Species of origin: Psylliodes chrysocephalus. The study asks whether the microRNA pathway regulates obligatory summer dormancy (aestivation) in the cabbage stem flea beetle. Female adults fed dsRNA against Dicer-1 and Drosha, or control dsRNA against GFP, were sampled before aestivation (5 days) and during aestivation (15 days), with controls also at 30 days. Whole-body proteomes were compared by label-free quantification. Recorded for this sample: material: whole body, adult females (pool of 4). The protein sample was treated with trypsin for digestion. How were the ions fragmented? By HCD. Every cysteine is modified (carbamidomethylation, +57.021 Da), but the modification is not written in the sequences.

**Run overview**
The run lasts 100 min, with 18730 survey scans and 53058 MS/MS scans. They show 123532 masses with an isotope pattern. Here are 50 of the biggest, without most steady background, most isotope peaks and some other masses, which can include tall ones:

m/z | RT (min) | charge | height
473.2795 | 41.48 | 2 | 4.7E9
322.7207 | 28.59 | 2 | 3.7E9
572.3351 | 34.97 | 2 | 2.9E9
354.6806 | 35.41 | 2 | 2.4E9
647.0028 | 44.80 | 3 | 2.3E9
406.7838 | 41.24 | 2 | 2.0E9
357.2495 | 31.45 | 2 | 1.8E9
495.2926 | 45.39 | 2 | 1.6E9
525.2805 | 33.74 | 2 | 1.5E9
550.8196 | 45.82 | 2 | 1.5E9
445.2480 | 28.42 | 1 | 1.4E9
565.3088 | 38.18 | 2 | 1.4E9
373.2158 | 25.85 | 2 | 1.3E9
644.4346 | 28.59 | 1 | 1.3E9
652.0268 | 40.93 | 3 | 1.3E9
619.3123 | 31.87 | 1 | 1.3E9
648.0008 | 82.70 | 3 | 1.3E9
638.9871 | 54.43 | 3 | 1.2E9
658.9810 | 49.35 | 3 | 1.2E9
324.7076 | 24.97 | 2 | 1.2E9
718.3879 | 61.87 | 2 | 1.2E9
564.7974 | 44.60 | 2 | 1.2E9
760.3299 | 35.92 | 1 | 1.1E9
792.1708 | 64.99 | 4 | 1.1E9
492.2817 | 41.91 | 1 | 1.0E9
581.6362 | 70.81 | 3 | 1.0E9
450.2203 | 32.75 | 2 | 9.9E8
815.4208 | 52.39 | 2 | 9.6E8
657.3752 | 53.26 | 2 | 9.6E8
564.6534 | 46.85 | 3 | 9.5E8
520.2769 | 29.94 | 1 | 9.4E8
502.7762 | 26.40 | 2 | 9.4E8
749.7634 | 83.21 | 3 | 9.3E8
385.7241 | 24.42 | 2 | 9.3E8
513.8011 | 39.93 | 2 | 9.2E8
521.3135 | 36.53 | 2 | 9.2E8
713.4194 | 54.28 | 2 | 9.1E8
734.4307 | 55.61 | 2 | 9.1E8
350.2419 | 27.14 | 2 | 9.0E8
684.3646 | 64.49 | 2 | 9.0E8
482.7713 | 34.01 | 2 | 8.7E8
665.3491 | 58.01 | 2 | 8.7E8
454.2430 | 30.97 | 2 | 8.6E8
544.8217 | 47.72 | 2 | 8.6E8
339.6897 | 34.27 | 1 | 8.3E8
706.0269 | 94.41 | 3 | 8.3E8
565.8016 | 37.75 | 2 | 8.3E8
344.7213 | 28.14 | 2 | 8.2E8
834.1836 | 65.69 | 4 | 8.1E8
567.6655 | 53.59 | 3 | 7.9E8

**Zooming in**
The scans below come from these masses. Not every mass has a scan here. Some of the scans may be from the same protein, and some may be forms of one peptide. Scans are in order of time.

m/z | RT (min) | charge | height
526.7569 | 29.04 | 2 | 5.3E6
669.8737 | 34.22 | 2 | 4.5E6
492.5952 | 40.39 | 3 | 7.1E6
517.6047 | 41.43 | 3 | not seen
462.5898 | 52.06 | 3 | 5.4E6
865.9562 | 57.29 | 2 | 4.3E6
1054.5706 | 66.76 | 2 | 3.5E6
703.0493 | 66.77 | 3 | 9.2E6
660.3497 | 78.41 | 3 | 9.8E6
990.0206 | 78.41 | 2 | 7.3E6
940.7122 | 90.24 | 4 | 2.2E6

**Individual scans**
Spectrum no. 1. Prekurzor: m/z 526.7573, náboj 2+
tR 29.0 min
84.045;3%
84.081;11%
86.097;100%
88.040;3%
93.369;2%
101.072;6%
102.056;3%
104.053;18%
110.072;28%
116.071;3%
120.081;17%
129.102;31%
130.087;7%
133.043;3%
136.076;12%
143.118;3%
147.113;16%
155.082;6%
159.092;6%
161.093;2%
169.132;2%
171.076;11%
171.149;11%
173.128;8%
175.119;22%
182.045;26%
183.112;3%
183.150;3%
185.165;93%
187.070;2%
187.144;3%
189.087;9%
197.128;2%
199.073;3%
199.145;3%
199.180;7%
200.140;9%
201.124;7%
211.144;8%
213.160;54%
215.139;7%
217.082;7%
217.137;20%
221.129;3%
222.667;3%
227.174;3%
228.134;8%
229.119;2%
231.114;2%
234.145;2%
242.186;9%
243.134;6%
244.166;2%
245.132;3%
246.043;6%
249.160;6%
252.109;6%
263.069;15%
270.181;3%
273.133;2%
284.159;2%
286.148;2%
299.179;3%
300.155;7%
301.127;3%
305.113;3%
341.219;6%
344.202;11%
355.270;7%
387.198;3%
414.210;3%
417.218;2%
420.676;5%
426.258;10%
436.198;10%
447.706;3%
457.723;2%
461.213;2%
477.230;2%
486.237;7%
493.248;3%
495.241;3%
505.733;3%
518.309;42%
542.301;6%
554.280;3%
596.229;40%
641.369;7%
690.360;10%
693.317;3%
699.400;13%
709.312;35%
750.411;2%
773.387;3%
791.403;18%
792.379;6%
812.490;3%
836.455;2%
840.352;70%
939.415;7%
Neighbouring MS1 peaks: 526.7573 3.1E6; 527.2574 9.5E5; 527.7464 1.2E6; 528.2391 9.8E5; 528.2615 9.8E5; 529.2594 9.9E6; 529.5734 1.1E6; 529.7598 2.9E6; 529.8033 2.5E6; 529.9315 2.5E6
Peak annotations:
175.119 y(1)
436.198 y(3)
596.229 y(4)
709.312 y(5)
840.352 y(6)
420.676 y(6)(2+)
939.415 y(7)
213.160 b(2)
344.202 b(3)
461.213 y(7)-H2O(2+)
185.165 a(2)
217.137 ML-CO internal
231.114 VM internal
245.132 ML internal
86.097 imm L/I
104.053 imm M
133.043 imm C(cam)
Leading candidate: LVMLCTCR
Estimated confidence: 0.99
Other contenders: none
From: Microtubule-actin cross-linking factor 1 (PSYICH_LOCUS2778, A0A9P0CN41)

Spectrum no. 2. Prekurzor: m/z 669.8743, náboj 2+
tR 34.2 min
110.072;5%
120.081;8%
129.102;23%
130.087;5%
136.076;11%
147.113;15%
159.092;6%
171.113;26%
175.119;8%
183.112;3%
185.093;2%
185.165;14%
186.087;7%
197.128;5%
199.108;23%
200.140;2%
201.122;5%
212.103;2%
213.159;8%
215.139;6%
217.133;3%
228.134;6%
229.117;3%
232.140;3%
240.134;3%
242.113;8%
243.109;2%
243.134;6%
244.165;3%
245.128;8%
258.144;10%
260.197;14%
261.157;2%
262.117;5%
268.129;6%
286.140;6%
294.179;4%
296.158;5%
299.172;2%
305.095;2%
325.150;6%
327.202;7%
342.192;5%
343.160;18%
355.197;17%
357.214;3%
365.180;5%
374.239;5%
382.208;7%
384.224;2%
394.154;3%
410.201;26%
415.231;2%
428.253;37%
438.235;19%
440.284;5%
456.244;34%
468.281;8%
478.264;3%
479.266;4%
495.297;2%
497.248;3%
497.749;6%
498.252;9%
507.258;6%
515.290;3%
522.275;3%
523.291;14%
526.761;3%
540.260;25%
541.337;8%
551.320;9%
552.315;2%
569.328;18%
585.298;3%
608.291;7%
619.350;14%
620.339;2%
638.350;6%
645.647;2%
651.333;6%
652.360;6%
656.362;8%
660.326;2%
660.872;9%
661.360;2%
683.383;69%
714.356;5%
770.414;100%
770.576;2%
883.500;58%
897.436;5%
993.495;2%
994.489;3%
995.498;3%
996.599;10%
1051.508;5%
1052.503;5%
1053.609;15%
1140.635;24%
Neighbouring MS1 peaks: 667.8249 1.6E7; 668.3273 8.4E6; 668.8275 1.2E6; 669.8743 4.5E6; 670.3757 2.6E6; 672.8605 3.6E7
Peak annotations:
175.119 y(1)
232.140 y(2)
515.290 y(5)
683.383 y(7)
342.192 y(7)(2+)
770.414 y(8)
883.500 y(9)
1053.609 y(11)
1140.635 y(12)
619.350 y(13)(2+)
199.108 b(2)
286.140 b(3)
343.160 b(4)
456.244 b(5)
569.328 b(6)
656.362 b(7)
268.129 b(3)-H2O
325.150 b(4)-H2O
438.235 b(5)-H2O
551.320 b(6)-H2O
638.350 b(7)-H2O
171.113 a(2)
258.144 a(3)
428.253 a(5)
541.337 a(6)
660.872 parent-H2O(2+)
661.360 parent-NH3(2+)
183.112 IS-H2O internal
185.093 PS internal
197.128 PV internal
201.122 IS internal
242.113 PSG internal
355.197 PSGL internal
468.281 PSGLI internal
Leading candidate: TPSGLISPASPVGR
Estimated confidence: 0.99
Other contenders: none
From: Microtubule-actin cross-linking factor 1 (PSYICH_LOCUS2778, A0A9P0CN41)

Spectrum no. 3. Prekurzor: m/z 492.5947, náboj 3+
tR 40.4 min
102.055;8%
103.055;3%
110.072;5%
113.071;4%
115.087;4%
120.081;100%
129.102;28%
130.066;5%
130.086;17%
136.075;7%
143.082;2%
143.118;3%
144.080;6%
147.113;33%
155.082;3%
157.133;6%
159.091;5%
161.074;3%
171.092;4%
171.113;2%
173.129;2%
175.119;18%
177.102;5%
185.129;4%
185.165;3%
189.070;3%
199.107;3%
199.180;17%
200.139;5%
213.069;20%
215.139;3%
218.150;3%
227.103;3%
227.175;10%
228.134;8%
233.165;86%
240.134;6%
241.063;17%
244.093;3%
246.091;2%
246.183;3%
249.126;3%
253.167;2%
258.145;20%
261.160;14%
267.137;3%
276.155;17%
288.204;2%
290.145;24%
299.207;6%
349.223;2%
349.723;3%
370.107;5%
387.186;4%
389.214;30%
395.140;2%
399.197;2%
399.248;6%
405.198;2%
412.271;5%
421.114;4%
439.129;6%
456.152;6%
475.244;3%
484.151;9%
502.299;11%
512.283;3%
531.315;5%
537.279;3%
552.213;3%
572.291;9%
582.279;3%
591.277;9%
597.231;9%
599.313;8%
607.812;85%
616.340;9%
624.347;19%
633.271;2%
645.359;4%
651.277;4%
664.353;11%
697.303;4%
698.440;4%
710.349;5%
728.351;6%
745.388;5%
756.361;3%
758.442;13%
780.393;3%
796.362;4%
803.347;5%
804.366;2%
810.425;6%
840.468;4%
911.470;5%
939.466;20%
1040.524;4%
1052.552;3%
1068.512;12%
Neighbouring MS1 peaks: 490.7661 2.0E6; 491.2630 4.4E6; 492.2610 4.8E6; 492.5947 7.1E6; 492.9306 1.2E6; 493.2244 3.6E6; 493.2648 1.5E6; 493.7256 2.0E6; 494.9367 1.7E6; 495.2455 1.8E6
Peak annotations:
147.113 y(1)
276.155 y(2)
405.198 y(3)
591.277 y(4)
572.291 y(9)(2+)
607.812 y(10)(2+)
664.353 y(11)(2+)
261.160 b(2)
129.102 y(1)-H2O
130.086 y(1)-NH3
258.145 y(2)-H2O
130.066 y(2)-NH3(2+)
387.186 y(3)-H2O
233.165 a(2)
115.087 AA-CO internal
143.082 AA internal
157.133 IA-CO internal
185.129 IA internal
102.055 imm E
120.081 imm F
159.091 imm W
Leading candidate: FIAALRPDWEEK via the M+1 peak
Estimated confidence: 0.99
Other contenders: none
From: Microtubule-actin cross-linking factor 1 (PSYICH_LOCUS2778, A0A9P0CN41)

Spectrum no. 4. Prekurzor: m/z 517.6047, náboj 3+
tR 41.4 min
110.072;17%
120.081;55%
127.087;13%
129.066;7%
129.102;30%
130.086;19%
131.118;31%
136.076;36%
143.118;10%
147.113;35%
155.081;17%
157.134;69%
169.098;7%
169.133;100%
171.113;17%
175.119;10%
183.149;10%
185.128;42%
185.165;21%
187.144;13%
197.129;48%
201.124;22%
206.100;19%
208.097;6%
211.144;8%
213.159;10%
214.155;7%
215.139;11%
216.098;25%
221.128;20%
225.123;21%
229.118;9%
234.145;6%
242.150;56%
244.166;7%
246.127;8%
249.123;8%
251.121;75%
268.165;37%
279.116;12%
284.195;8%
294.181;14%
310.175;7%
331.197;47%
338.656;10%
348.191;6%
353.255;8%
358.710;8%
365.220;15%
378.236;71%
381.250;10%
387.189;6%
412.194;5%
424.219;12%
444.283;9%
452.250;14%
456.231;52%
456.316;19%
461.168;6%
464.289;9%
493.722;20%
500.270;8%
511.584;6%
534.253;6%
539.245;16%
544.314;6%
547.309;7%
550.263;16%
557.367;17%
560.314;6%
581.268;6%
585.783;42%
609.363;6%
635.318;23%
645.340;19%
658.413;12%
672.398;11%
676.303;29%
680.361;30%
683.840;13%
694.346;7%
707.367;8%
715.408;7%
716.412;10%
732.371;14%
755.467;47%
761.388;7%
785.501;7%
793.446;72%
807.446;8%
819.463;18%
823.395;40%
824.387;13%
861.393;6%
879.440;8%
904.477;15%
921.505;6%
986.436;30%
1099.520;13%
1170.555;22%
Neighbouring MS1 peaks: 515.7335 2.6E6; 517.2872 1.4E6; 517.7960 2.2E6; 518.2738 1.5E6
Peak annotations:
147.113 y(1)
310.175 y(2)
424.219 y(3)
539.245 y(4)
676.303 y(5)
338.656 y(5)(2+)
412.194 y(6)(2+)
986.436 y(7)
493.722 y(7)(2+)
1099.520 y(8)
550.263 y(8)(2+)
1170.555 y(9)
585.783 y(9)(2+)
635.318 y(10)(2+)
683.840 y(11)(2+)
456.231 y(11)(3+)
185.128 b(2)
381.250 b(4)
129.102 y(1)-H2O
130.086 y(1)-NH3
157.134 a(2)
353.255 a(4)
268.165 APV internal
284.195 VAL internal
348.191 ALY internal
544.314 PVALY internal
110.072 imm H
120.081 imm F
136.076 imm Y
Leading candidate: IAPVALYFHDNYK
Estimated confidence: 0.99
Other contenders: none
From: ADP-ribosylhydrolase ARH3 (PSYICH_LOCUS11639, A0A9P0GF14)

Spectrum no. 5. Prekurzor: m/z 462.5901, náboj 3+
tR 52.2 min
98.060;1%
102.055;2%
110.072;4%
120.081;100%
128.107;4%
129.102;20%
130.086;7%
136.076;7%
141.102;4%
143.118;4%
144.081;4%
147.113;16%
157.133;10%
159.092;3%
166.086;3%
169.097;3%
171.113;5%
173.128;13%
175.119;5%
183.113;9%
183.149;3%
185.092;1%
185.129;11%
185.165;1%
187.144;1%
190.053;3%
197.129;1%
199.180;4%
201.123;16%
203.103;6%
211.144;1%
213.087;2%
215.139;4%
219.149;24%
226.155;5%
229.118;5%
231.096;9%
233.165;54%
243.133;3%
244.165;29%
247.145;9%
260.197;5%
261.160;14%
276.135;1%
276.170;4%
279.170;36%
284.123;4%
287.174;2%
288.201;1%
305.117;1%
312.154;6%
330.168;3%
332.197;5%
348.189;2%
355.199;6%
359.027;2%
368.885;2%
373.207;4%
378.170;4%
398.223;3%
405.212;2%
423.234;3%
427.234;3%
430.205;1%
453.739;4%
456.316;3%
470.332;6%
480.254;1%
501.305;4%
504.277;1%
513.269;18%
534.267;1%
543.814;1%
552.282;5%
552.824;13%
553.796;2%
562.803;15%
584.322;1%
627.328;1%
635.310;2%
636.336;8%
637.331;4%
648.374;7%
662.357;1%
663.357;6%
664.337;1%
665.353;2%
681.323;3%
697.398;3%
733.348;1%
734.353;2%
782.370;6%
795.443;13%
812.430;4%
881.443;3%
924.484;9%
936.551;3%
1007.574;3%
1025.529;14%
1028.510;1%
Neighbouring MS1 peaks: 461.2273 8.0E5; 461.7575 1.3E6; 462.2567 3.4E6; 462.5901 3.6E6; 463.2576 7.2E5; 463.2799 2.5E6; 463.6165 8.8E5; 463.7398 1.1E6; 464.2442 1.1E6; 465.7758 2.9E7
Peak annotations:
147.113 y(1)
244.165 y(2)
373.207 y(3)
501.305 y(4)
648.374 y(5)
795.443 y(6)
398.223 y(6)(2+)
924.484 y(7)
1025.529 y(8)
513.269 y(8)(2+)
562.803 y(9)(2+)
636.336 y(10)(2+)
261.160 b(2)
129.102 y(1)-H2O
130.086 y(1)-NH3
226.155 y(2)-H2O
355.199 y(3)-H2O
453.739 y(7)-H2O(2+)
553.796 y(9)-H2O(2+)
627.328 y(10)-H2O(2+)
233.165 a(2)
173.128 VT-CO internal
183.113 VT-H2O internal
201.123 VT internal
203.103 TE-CO internal
213.087 TE-H2O internal
219.149 FV-CO internal
231.096 TE internal
247.145 FV internal
276.170 FK internal
312.154 VTE-H2O internal
330.168 VTE internal
348.189 FVT internal
405.212 FKE internal
552.282 EFFK internal
102.055 imm E
120.081 imm F
Leading candidate: LFVTEFFKEPK via the M+1 peak
Estimated confidence: 0.99
Other contenders: none
From: ADP-ribosylhydrolase ARH3 (PSYICH_LOCUS11639, A0A9P0GF14)

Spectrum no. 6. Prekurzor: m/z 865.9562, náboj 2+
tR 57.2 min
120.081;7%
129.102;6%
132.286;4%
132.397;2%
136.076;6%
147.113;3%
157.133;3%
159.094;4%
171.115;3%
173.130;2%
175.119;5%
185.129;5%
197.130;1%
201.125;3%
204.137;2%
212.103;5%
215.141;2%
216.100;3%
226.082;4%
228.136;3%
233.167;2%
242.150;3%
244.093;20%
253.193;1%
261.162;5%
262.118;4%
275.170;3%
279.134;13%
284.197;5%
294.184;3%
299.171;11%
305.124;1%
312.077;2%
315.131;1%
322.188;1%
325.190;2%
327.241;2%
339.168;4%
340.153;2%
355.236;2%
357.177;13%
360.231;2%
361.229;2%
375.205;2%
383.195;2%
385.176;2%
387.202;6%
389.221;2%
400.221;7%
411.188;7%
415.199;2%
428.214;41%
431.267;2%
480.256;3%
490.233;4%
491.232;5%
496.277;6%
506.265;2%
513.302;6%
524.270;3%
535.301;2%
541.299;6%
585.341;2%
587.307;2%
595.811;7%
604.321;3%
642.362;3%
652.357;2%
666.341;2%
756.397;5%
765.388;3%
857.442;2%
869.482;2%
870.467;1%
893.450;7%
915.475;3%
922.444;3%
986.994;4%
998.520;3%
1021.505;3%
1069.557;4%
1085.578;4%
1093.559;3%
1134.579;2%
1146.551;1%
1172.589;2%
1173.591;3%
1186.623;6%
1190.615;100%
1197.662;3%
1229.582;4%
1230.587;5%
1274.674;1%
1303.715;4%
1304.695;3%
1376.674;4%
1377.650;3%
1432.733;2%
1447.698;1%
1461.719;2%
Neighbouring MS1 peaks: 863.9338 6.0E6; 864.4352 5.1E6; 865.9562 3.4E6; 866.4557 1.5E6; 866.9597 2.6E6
Peak annotations:
175.119 y(1)
322.188 y(2)
535.301 y(4)
765.388 y(6)
893.450 y(7)
1093.559 y(9)
1190.615 y(10)
595.811 y(10)(2+)
1303.715 y(11)
652.357 y(11)(2+)
1432.733 y(12)
185.129 b(2)
299.171 b(3)
428.214 b(4)
541.299 b(5)
1172.589 y(10)-H2O
1173.591 y(10)-NH3
587.307 y(10)-NH3(2+)
411.188 b(4)-NH3
524.270 b(5)-NH3
157.133 a(2)
400.221 a(4)
513.302 a(5)
857.442 parent-NH3(2+)
173.130 SI-CO internal
201.125 SI internal
216.100 NE-CO internal
226.082 NE-H2O internal
228.136 LN internal
242.150 IQ internal
244.093 NE internal
339.168 LNE-H2O internal
357.177 LNE internal
490.233 ENVF internal
120.081 imm F
Leading candidate: ALNEIPSIQTENVFR
Estimated confidence: 0.99
Other contenders: none
From: ADP-ribosylhydrolase ARH3 (PSYICH_LOCUS11639, A0A9P0GF14)

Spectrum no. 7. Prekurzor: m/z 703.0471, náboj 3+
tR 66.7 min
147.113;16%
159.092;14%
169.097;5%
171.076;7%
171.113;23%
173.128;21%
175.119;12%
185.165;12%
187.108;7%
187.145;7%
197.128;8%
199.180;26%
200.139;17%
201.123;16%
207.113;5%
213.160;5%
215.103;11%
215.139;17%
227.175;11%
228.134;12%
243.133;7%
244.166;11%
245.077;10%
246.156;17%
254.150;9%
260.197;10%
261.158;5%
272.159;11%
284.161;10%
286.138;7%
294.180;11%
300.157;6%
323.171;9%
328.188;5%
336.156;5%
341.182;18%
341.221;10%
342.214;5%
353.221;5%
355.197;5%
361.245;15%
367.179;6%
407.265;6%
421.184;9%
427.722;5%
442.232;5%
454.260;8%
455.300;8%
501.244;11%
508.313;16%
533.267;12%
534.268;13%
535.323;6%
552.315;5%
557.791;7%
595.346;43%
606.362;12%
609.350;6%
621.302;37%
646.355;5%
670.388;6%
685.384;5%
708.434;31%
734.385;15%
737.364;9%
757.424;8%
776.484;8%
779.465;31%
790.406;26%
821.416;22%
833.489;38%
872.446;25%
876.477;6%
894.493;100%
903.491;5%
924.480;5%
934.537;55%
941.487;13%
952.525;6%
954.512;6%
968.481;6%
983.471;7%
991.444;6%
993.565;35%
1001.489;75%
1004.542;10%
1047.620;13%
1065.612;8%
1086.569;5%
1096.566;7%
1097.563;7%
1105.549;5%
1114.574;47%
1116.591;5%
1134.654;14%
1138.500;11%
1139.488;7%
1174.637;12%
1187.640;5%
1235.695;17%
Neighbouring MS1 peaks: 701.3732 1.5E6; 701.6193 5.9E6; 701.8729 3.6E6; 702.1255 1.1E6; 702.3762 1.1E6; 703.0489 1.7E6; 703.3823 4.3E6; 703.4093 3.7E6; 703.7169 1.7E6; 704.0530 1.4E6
Peak annotations:
147.113 y(1)
260.197 y(2)
361.245 y(3)
508.313 y(4)
595.346 y(5)
708.434 y(6)
779.465 y(7)
894.493 y(8)
993.565 y(9)
1235.695 y(11)
342.214 b(3)
455.300 b(4)
670.388 b(6)
757.424 b(7)
872.446 b(8)
1001.489 b(9)
501.244 b(9)(2+)
1114.574 b(10)
557.791 b(10)(2+)
924.480 b(17)(2+)
876.477 y(8)-H2O
609.350 y(11)-H2O(2+)
552.315 b(5)-NH3
427.722 b(8)-H2O(2+)
983.471 b(9)-H2O
1096.566 b(10)-H2O
286.138 VDA internal
300.157 DAI internal
328.188 LVD internal
336.156 SFT internal
1097.563 b(10)-H2O isotope
Leading candidate: KVNLNTSDELVDAISFTLK
Estimated confidence: 0.99
Other contenders: none
From: GCS light chain (PSYICH_LOCUS11870, A0A9P0D6B0)
Probable co-eluting peptide: AVTSLTGGIAQLFK (2+), giving b(2) 171.113, b(3) 272.159, y(2) 294.180, y(3) 407.265, y(4) 535.323, y(5) 606.362, y(8) 833.489, y(9) 934.537, y(10) 1047.620, y(11) 1134.654

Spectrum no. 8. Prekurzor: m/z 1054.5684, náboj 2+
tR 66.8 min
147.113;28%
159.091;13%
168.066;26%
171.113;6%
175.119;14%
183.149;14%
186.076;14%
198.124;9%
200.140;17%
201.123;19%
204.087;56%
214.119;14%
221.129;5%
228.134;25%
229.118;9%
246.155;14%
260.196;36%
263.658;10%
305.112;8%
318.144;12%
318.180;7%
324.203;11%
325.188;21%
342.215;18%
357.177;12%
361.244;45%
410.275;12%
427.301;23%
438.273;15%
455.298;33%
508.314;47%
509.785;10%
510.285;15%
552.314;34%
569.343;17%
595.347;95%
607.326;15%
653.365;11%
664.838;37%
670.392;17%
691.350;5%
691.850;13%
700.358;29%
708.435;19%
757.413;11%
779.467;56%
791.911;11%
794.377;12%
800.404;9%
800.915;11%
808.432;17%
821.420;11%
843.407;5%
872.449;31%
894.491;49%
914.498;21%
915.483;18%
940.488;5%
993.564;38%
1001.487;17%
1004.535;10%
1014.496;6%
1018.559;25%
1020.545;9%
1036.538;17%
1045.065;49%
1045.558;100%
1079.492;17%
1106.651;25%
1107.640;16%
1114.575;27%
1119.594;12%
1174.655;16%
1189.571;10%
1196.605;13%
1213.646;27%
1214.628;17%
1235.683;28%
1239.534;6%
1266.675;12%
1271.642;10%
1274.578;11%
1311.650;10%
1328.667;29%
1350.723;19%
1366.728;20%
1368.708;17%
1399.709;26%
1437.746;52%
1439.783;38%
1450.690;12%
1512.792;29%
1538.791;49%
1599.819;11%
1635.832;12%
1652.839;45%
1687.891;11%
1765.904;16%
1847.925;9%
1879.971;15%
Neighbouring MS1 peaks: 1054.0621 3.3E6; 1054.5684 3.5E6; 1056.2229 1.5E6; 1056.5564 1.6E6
Peak annotations:
147.113 y(1)
260.196 y(2)
361.244 y(3)
508.314 y(4)
595.347 y(5)
708.435 y(6)
779.467 y(7)
894.491 y(8)
993.564 y(9)
1106.651 y(10)
1235.683 y(11)
1350.723 y(12)
1437.746 y(13)
1538.791 y(14)
1652.839 y(15)
1765.904 y(16)
1879.971 y(17)
940.488 y(17)(2+)
342.215 b(3)
455.298 b(4)
569.343 b(5)
670.392 b(6)
757.413 b(7)
872.449 b(8)
1001.487 b(9)
1114.575 b(10)
1213.646 b(11)
607.326 b(11)(2+)
1328.667 b(12)
664.838 b(12)(2+)
1399.709 b(13)
700.358 b(13)(2+)
1512.792 b(14)
1599.819 b(15)
800.404 b(15)(2+)
1847.925 b(17)
1635.832 y(15)-NH3
324.203 b(3)-H2O
325.188 b(3)-NH3
438.273 b(4)-NH3
552.314 b(5)-NH3
653.365 b(6)-NH3
1196.605 b(11)-NH3
1311.650 b(12)-NH3
691.350 b(13)-H2O(2+)
691.850 b(13)-NH3(2+)
791.911 b(15)-NH3(2+)
915.483 b(17)-H2O(2+)
427.301 a(4)
1045.065 parent-H2O(2+)
1045.558 parent-NH3(2+)
200.140 NL-CO internal
201.123 IS internal
214.119 VN internal
228.134 NL internal
Leading candidate: KVNLNTSDELVDAISFTLK via the M+1 peak
Estimated confidence: 0.99
Other contenders: none
From: GCS light chain (PSYICH_LOCUS11870, A0A9P0D6B0)

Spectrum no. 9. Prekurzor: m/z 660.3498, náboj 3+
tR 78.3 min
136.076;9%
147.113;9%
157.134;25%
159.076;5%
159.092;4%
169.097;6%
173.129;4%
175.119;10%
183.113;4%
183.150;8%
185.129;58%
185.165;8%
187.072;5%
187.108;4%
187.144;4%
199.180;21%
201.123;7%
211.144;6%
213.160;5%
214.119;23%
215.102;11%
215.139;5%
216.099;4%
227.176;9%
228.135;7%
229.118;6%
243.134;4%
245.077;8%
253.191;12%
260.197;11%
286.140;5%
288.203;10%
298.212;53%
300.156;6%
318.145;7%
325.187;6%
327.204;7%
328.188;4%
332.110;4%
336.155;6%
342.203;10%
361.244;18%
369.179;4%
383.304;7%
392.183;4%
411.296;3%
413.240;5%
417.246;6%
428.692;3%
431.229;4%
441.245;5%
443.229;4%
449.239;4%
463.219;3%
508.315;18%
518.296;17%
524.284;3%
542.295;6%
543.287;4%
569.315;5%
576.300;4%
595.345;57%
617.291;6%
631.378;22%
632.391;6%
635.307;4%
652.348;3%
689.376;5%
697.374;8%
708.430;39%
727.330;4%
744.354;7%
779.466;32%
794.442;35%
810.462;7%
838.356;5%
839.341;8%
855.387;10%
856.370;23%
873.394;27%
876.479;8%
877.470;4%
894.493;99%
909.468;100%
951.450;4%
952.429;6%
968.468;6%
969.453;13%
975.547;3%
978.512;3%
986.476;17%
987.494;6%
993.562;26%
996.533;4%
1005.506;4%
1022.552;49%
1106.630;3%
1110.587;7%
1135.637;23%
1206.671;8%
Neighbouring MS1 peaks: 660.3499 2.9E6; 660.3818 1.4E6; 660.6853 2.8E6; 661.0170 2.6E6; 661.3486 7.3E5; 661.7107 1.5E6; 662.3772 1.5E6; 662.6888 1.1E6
Against scan 7, the neutral mass is about 128.09 Da lighter. Recurring here: scan 7's y(2), y(3), y(4), y(5), y(6), y(7), y(8) and y(9). Shifted by that mass: scan 7's b(3) to 214.119 (b(2) here), b(4) to 327.204 (b(3) here), b(6) to 542.295 (b(5) here), b(8) to 744.354 (b(7) here), b(9) to 873.394 (b(8) here).
Peak annotations:
147.113 y(1)
260.197 y(2)
361.244 y(3)
508.315 y(4)
595.345 y(5)
708.430 y(6)
779.466 y(7)
894.493 y(8)
993.562 y(9)
214.119 b(2)
327.204 b(3)
441.245 b(4)
542.295 b(5)
744.354 b(7)
873.394 b(8)
986.476 b(9)
876.479 y(8)-H2O
877.470 y(8)-NH3
975.547 y(9)-H2O
524.284 b(5)-H2O
727.330 b(7)-NH3
855.387 b(8)-H2O
856.370 b(8)-NH3
968.468 b(9)-H2O
969.453 b(9)-NH3
286.140 VDA internal
300.156 DAI internal
318.145 SFT-H2O internal
328.188 LVD internal
332.110 SDE internal
336.155 SFT internal
342.203 ELV internal
449.239 ISFT internal
Leading candidate: VNLNTSDELVDAISFTLK
Estimated confidence: 0.99
Other contenders: none
From: GCS light chain (PSYICH_LOCUS11870, A0A9P0D6B0)

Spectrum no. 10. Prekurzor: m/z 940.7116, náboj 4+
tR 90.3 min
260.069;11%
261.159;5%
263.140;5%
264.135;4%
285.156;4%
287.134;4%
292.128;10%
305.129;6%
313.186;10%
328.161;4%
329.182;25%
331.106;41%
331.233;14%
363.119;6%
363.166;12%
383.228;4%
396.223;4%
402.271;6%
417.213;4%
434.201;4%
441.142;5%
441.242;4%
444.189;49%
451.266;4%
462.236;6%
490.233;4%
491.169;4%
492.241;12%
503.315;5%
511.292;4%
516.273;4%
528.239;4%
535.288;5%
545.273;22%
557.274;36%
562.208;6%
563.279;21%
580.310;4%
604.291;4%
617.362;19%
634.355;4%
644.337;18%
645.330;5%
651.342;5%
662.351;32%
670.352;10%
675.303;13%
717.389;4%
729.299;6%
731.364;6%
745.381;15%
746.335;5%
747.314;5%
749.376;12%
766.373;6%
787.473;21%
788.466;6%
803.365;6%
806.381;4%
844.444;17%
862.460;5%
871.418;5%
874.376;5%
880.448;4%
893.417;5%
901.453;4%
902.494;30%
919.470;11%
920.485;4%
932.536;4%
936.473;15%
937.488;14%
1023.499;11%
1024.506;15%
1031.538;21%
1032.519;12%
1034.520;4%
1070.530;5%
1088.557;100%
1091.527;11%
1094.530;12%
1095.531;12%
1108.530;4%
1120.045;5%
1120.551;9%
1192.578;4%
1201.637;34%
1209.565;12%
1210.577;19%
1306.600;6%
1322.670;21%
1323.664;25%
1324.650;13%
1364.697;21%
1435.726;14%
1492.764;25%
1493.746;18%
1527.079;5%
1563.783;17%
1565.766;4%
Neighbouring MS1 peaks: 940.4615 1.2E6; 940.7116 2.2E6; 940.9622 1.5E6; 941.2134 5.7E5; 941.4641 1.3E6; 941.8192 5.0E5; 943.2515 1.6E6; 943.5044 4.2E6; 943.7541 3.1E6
Peak annotations:
331.233 y(3)
402.271 y(4)
503.315 y(5)
617.362 y(6)
787.473 y(8)
902.494 y(9)
1031.538 y(10)
516.273 y(10)(2+)
1088.557 y(11)
1201.637 y(12)
1364.697 y(13)
1435.726 y(14)
1492.764 y(15)
1563.783 y(16)
329.182 b(3)
492.241 b(4)
563.279 b(5)
662.351 b(6)
749.376 b(7)
862.460 b(8)
1091.527 b(11)
1192.578 b(12)
1070.530 y(11)-H2O
545.273 b(5)-H2O
644.337 b(6)-H2O
645.330 b(6)-NH3
731.364 b(7)-H2O
844.444 b(8)-H2O
535.288 a(5)
634.355 a(6)
264.135 QY-CO internal
285.156 GIN internal
287.134 NTA internal
292.128 QY internal
313.186 AGAI internal
363.166 QYA internal
462.236 VQYA internal
Leading candidate: TVQYAVSLGGDTDTIACMAGAIAGAYLGEDGINTALAK via the M+1 peak
Estimated confidence: 0.99
Other contenders: none
From: ADP-ribosylhydrolase ARH3 (PSYICH_LOCUS11639, A0A9P0GF14)

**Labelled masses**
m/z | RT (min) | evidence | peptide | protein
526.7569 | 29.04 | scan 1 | LVMLCTCR | Microtubule-actin cross-linking factor 1 (A0A9P0CN41)
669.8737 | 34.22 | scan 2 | TPSGLISPASPVGR | Microtubule-actin cross-linking factor 1 (A0A9P0CN41)
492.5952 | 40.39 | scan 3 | FIAALRPDWEEK via the M+1 peak | Microtubule-actin cross-linking factor 1 (A0A9P0CN41)
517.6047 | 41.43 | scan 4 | IAPVALYFHDNYK | ADP-ribosylhydrolase ARH3 (A0A9P0GF14)
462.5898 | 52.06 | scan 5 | LFVTEFFKEPK via the M+1 peak | ADP-ribosylhydrolase ARH3 (A0A9P0GF14)
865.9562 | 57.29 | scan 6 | ALNEIPSIQTENVFR | ADP-ribosylhydrolase ARH3 (A0A9P0GF14)
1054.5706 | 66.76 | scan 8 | KVNLNTSDELVDAISFTLK via the M+1 peak | GCS light chain (A0A9P0D6B0)
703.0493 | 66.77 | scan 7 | KVNLNTSDELVDAISFTLK | GCS light chain (A0A9P0D6B0)
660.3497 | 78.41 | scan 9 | VNLNTSDELVDAISFTLK | GCS light chain (A0A9P0D6B0)
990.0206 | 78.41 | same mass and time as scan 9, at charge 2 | VNLNTSDELVDAISFTLK | GCS light chain (A0A9P0D6B0)
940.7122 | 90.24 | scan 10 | TVQYAVSLGGDTDTIACMAGAIAGAYLGEDGINTALAK via the M+1 peak | ADP-ribosylhydrolase ARH3 (A0A9P0GF14)

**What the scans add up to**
- Scans 1, 2 and 3: 3 peptides of Microtubule-actin cross-linking factor 1 (PSYICH_LOCUS2778, A0A9P0CN41). These scans cover residues 102-113, 129-136 and 360-373 of its 449 residues.
- Scans 4, 5, 6 and 10: 4 peptides of ADP-ribosylhydrolase ARH3 (PSYICH_LOCUS11639, A0A9P0GF14). These scans cover residues 98-108, 152-164, 290-304 and 306-343 of its 367 residues.
- Scans 7, 8 and 9: 2 peptides of GCS light chain (PSYICH_LOCUS11870, A0A9P0D6B0). These scans cover residues 32-50 of its 259 residues.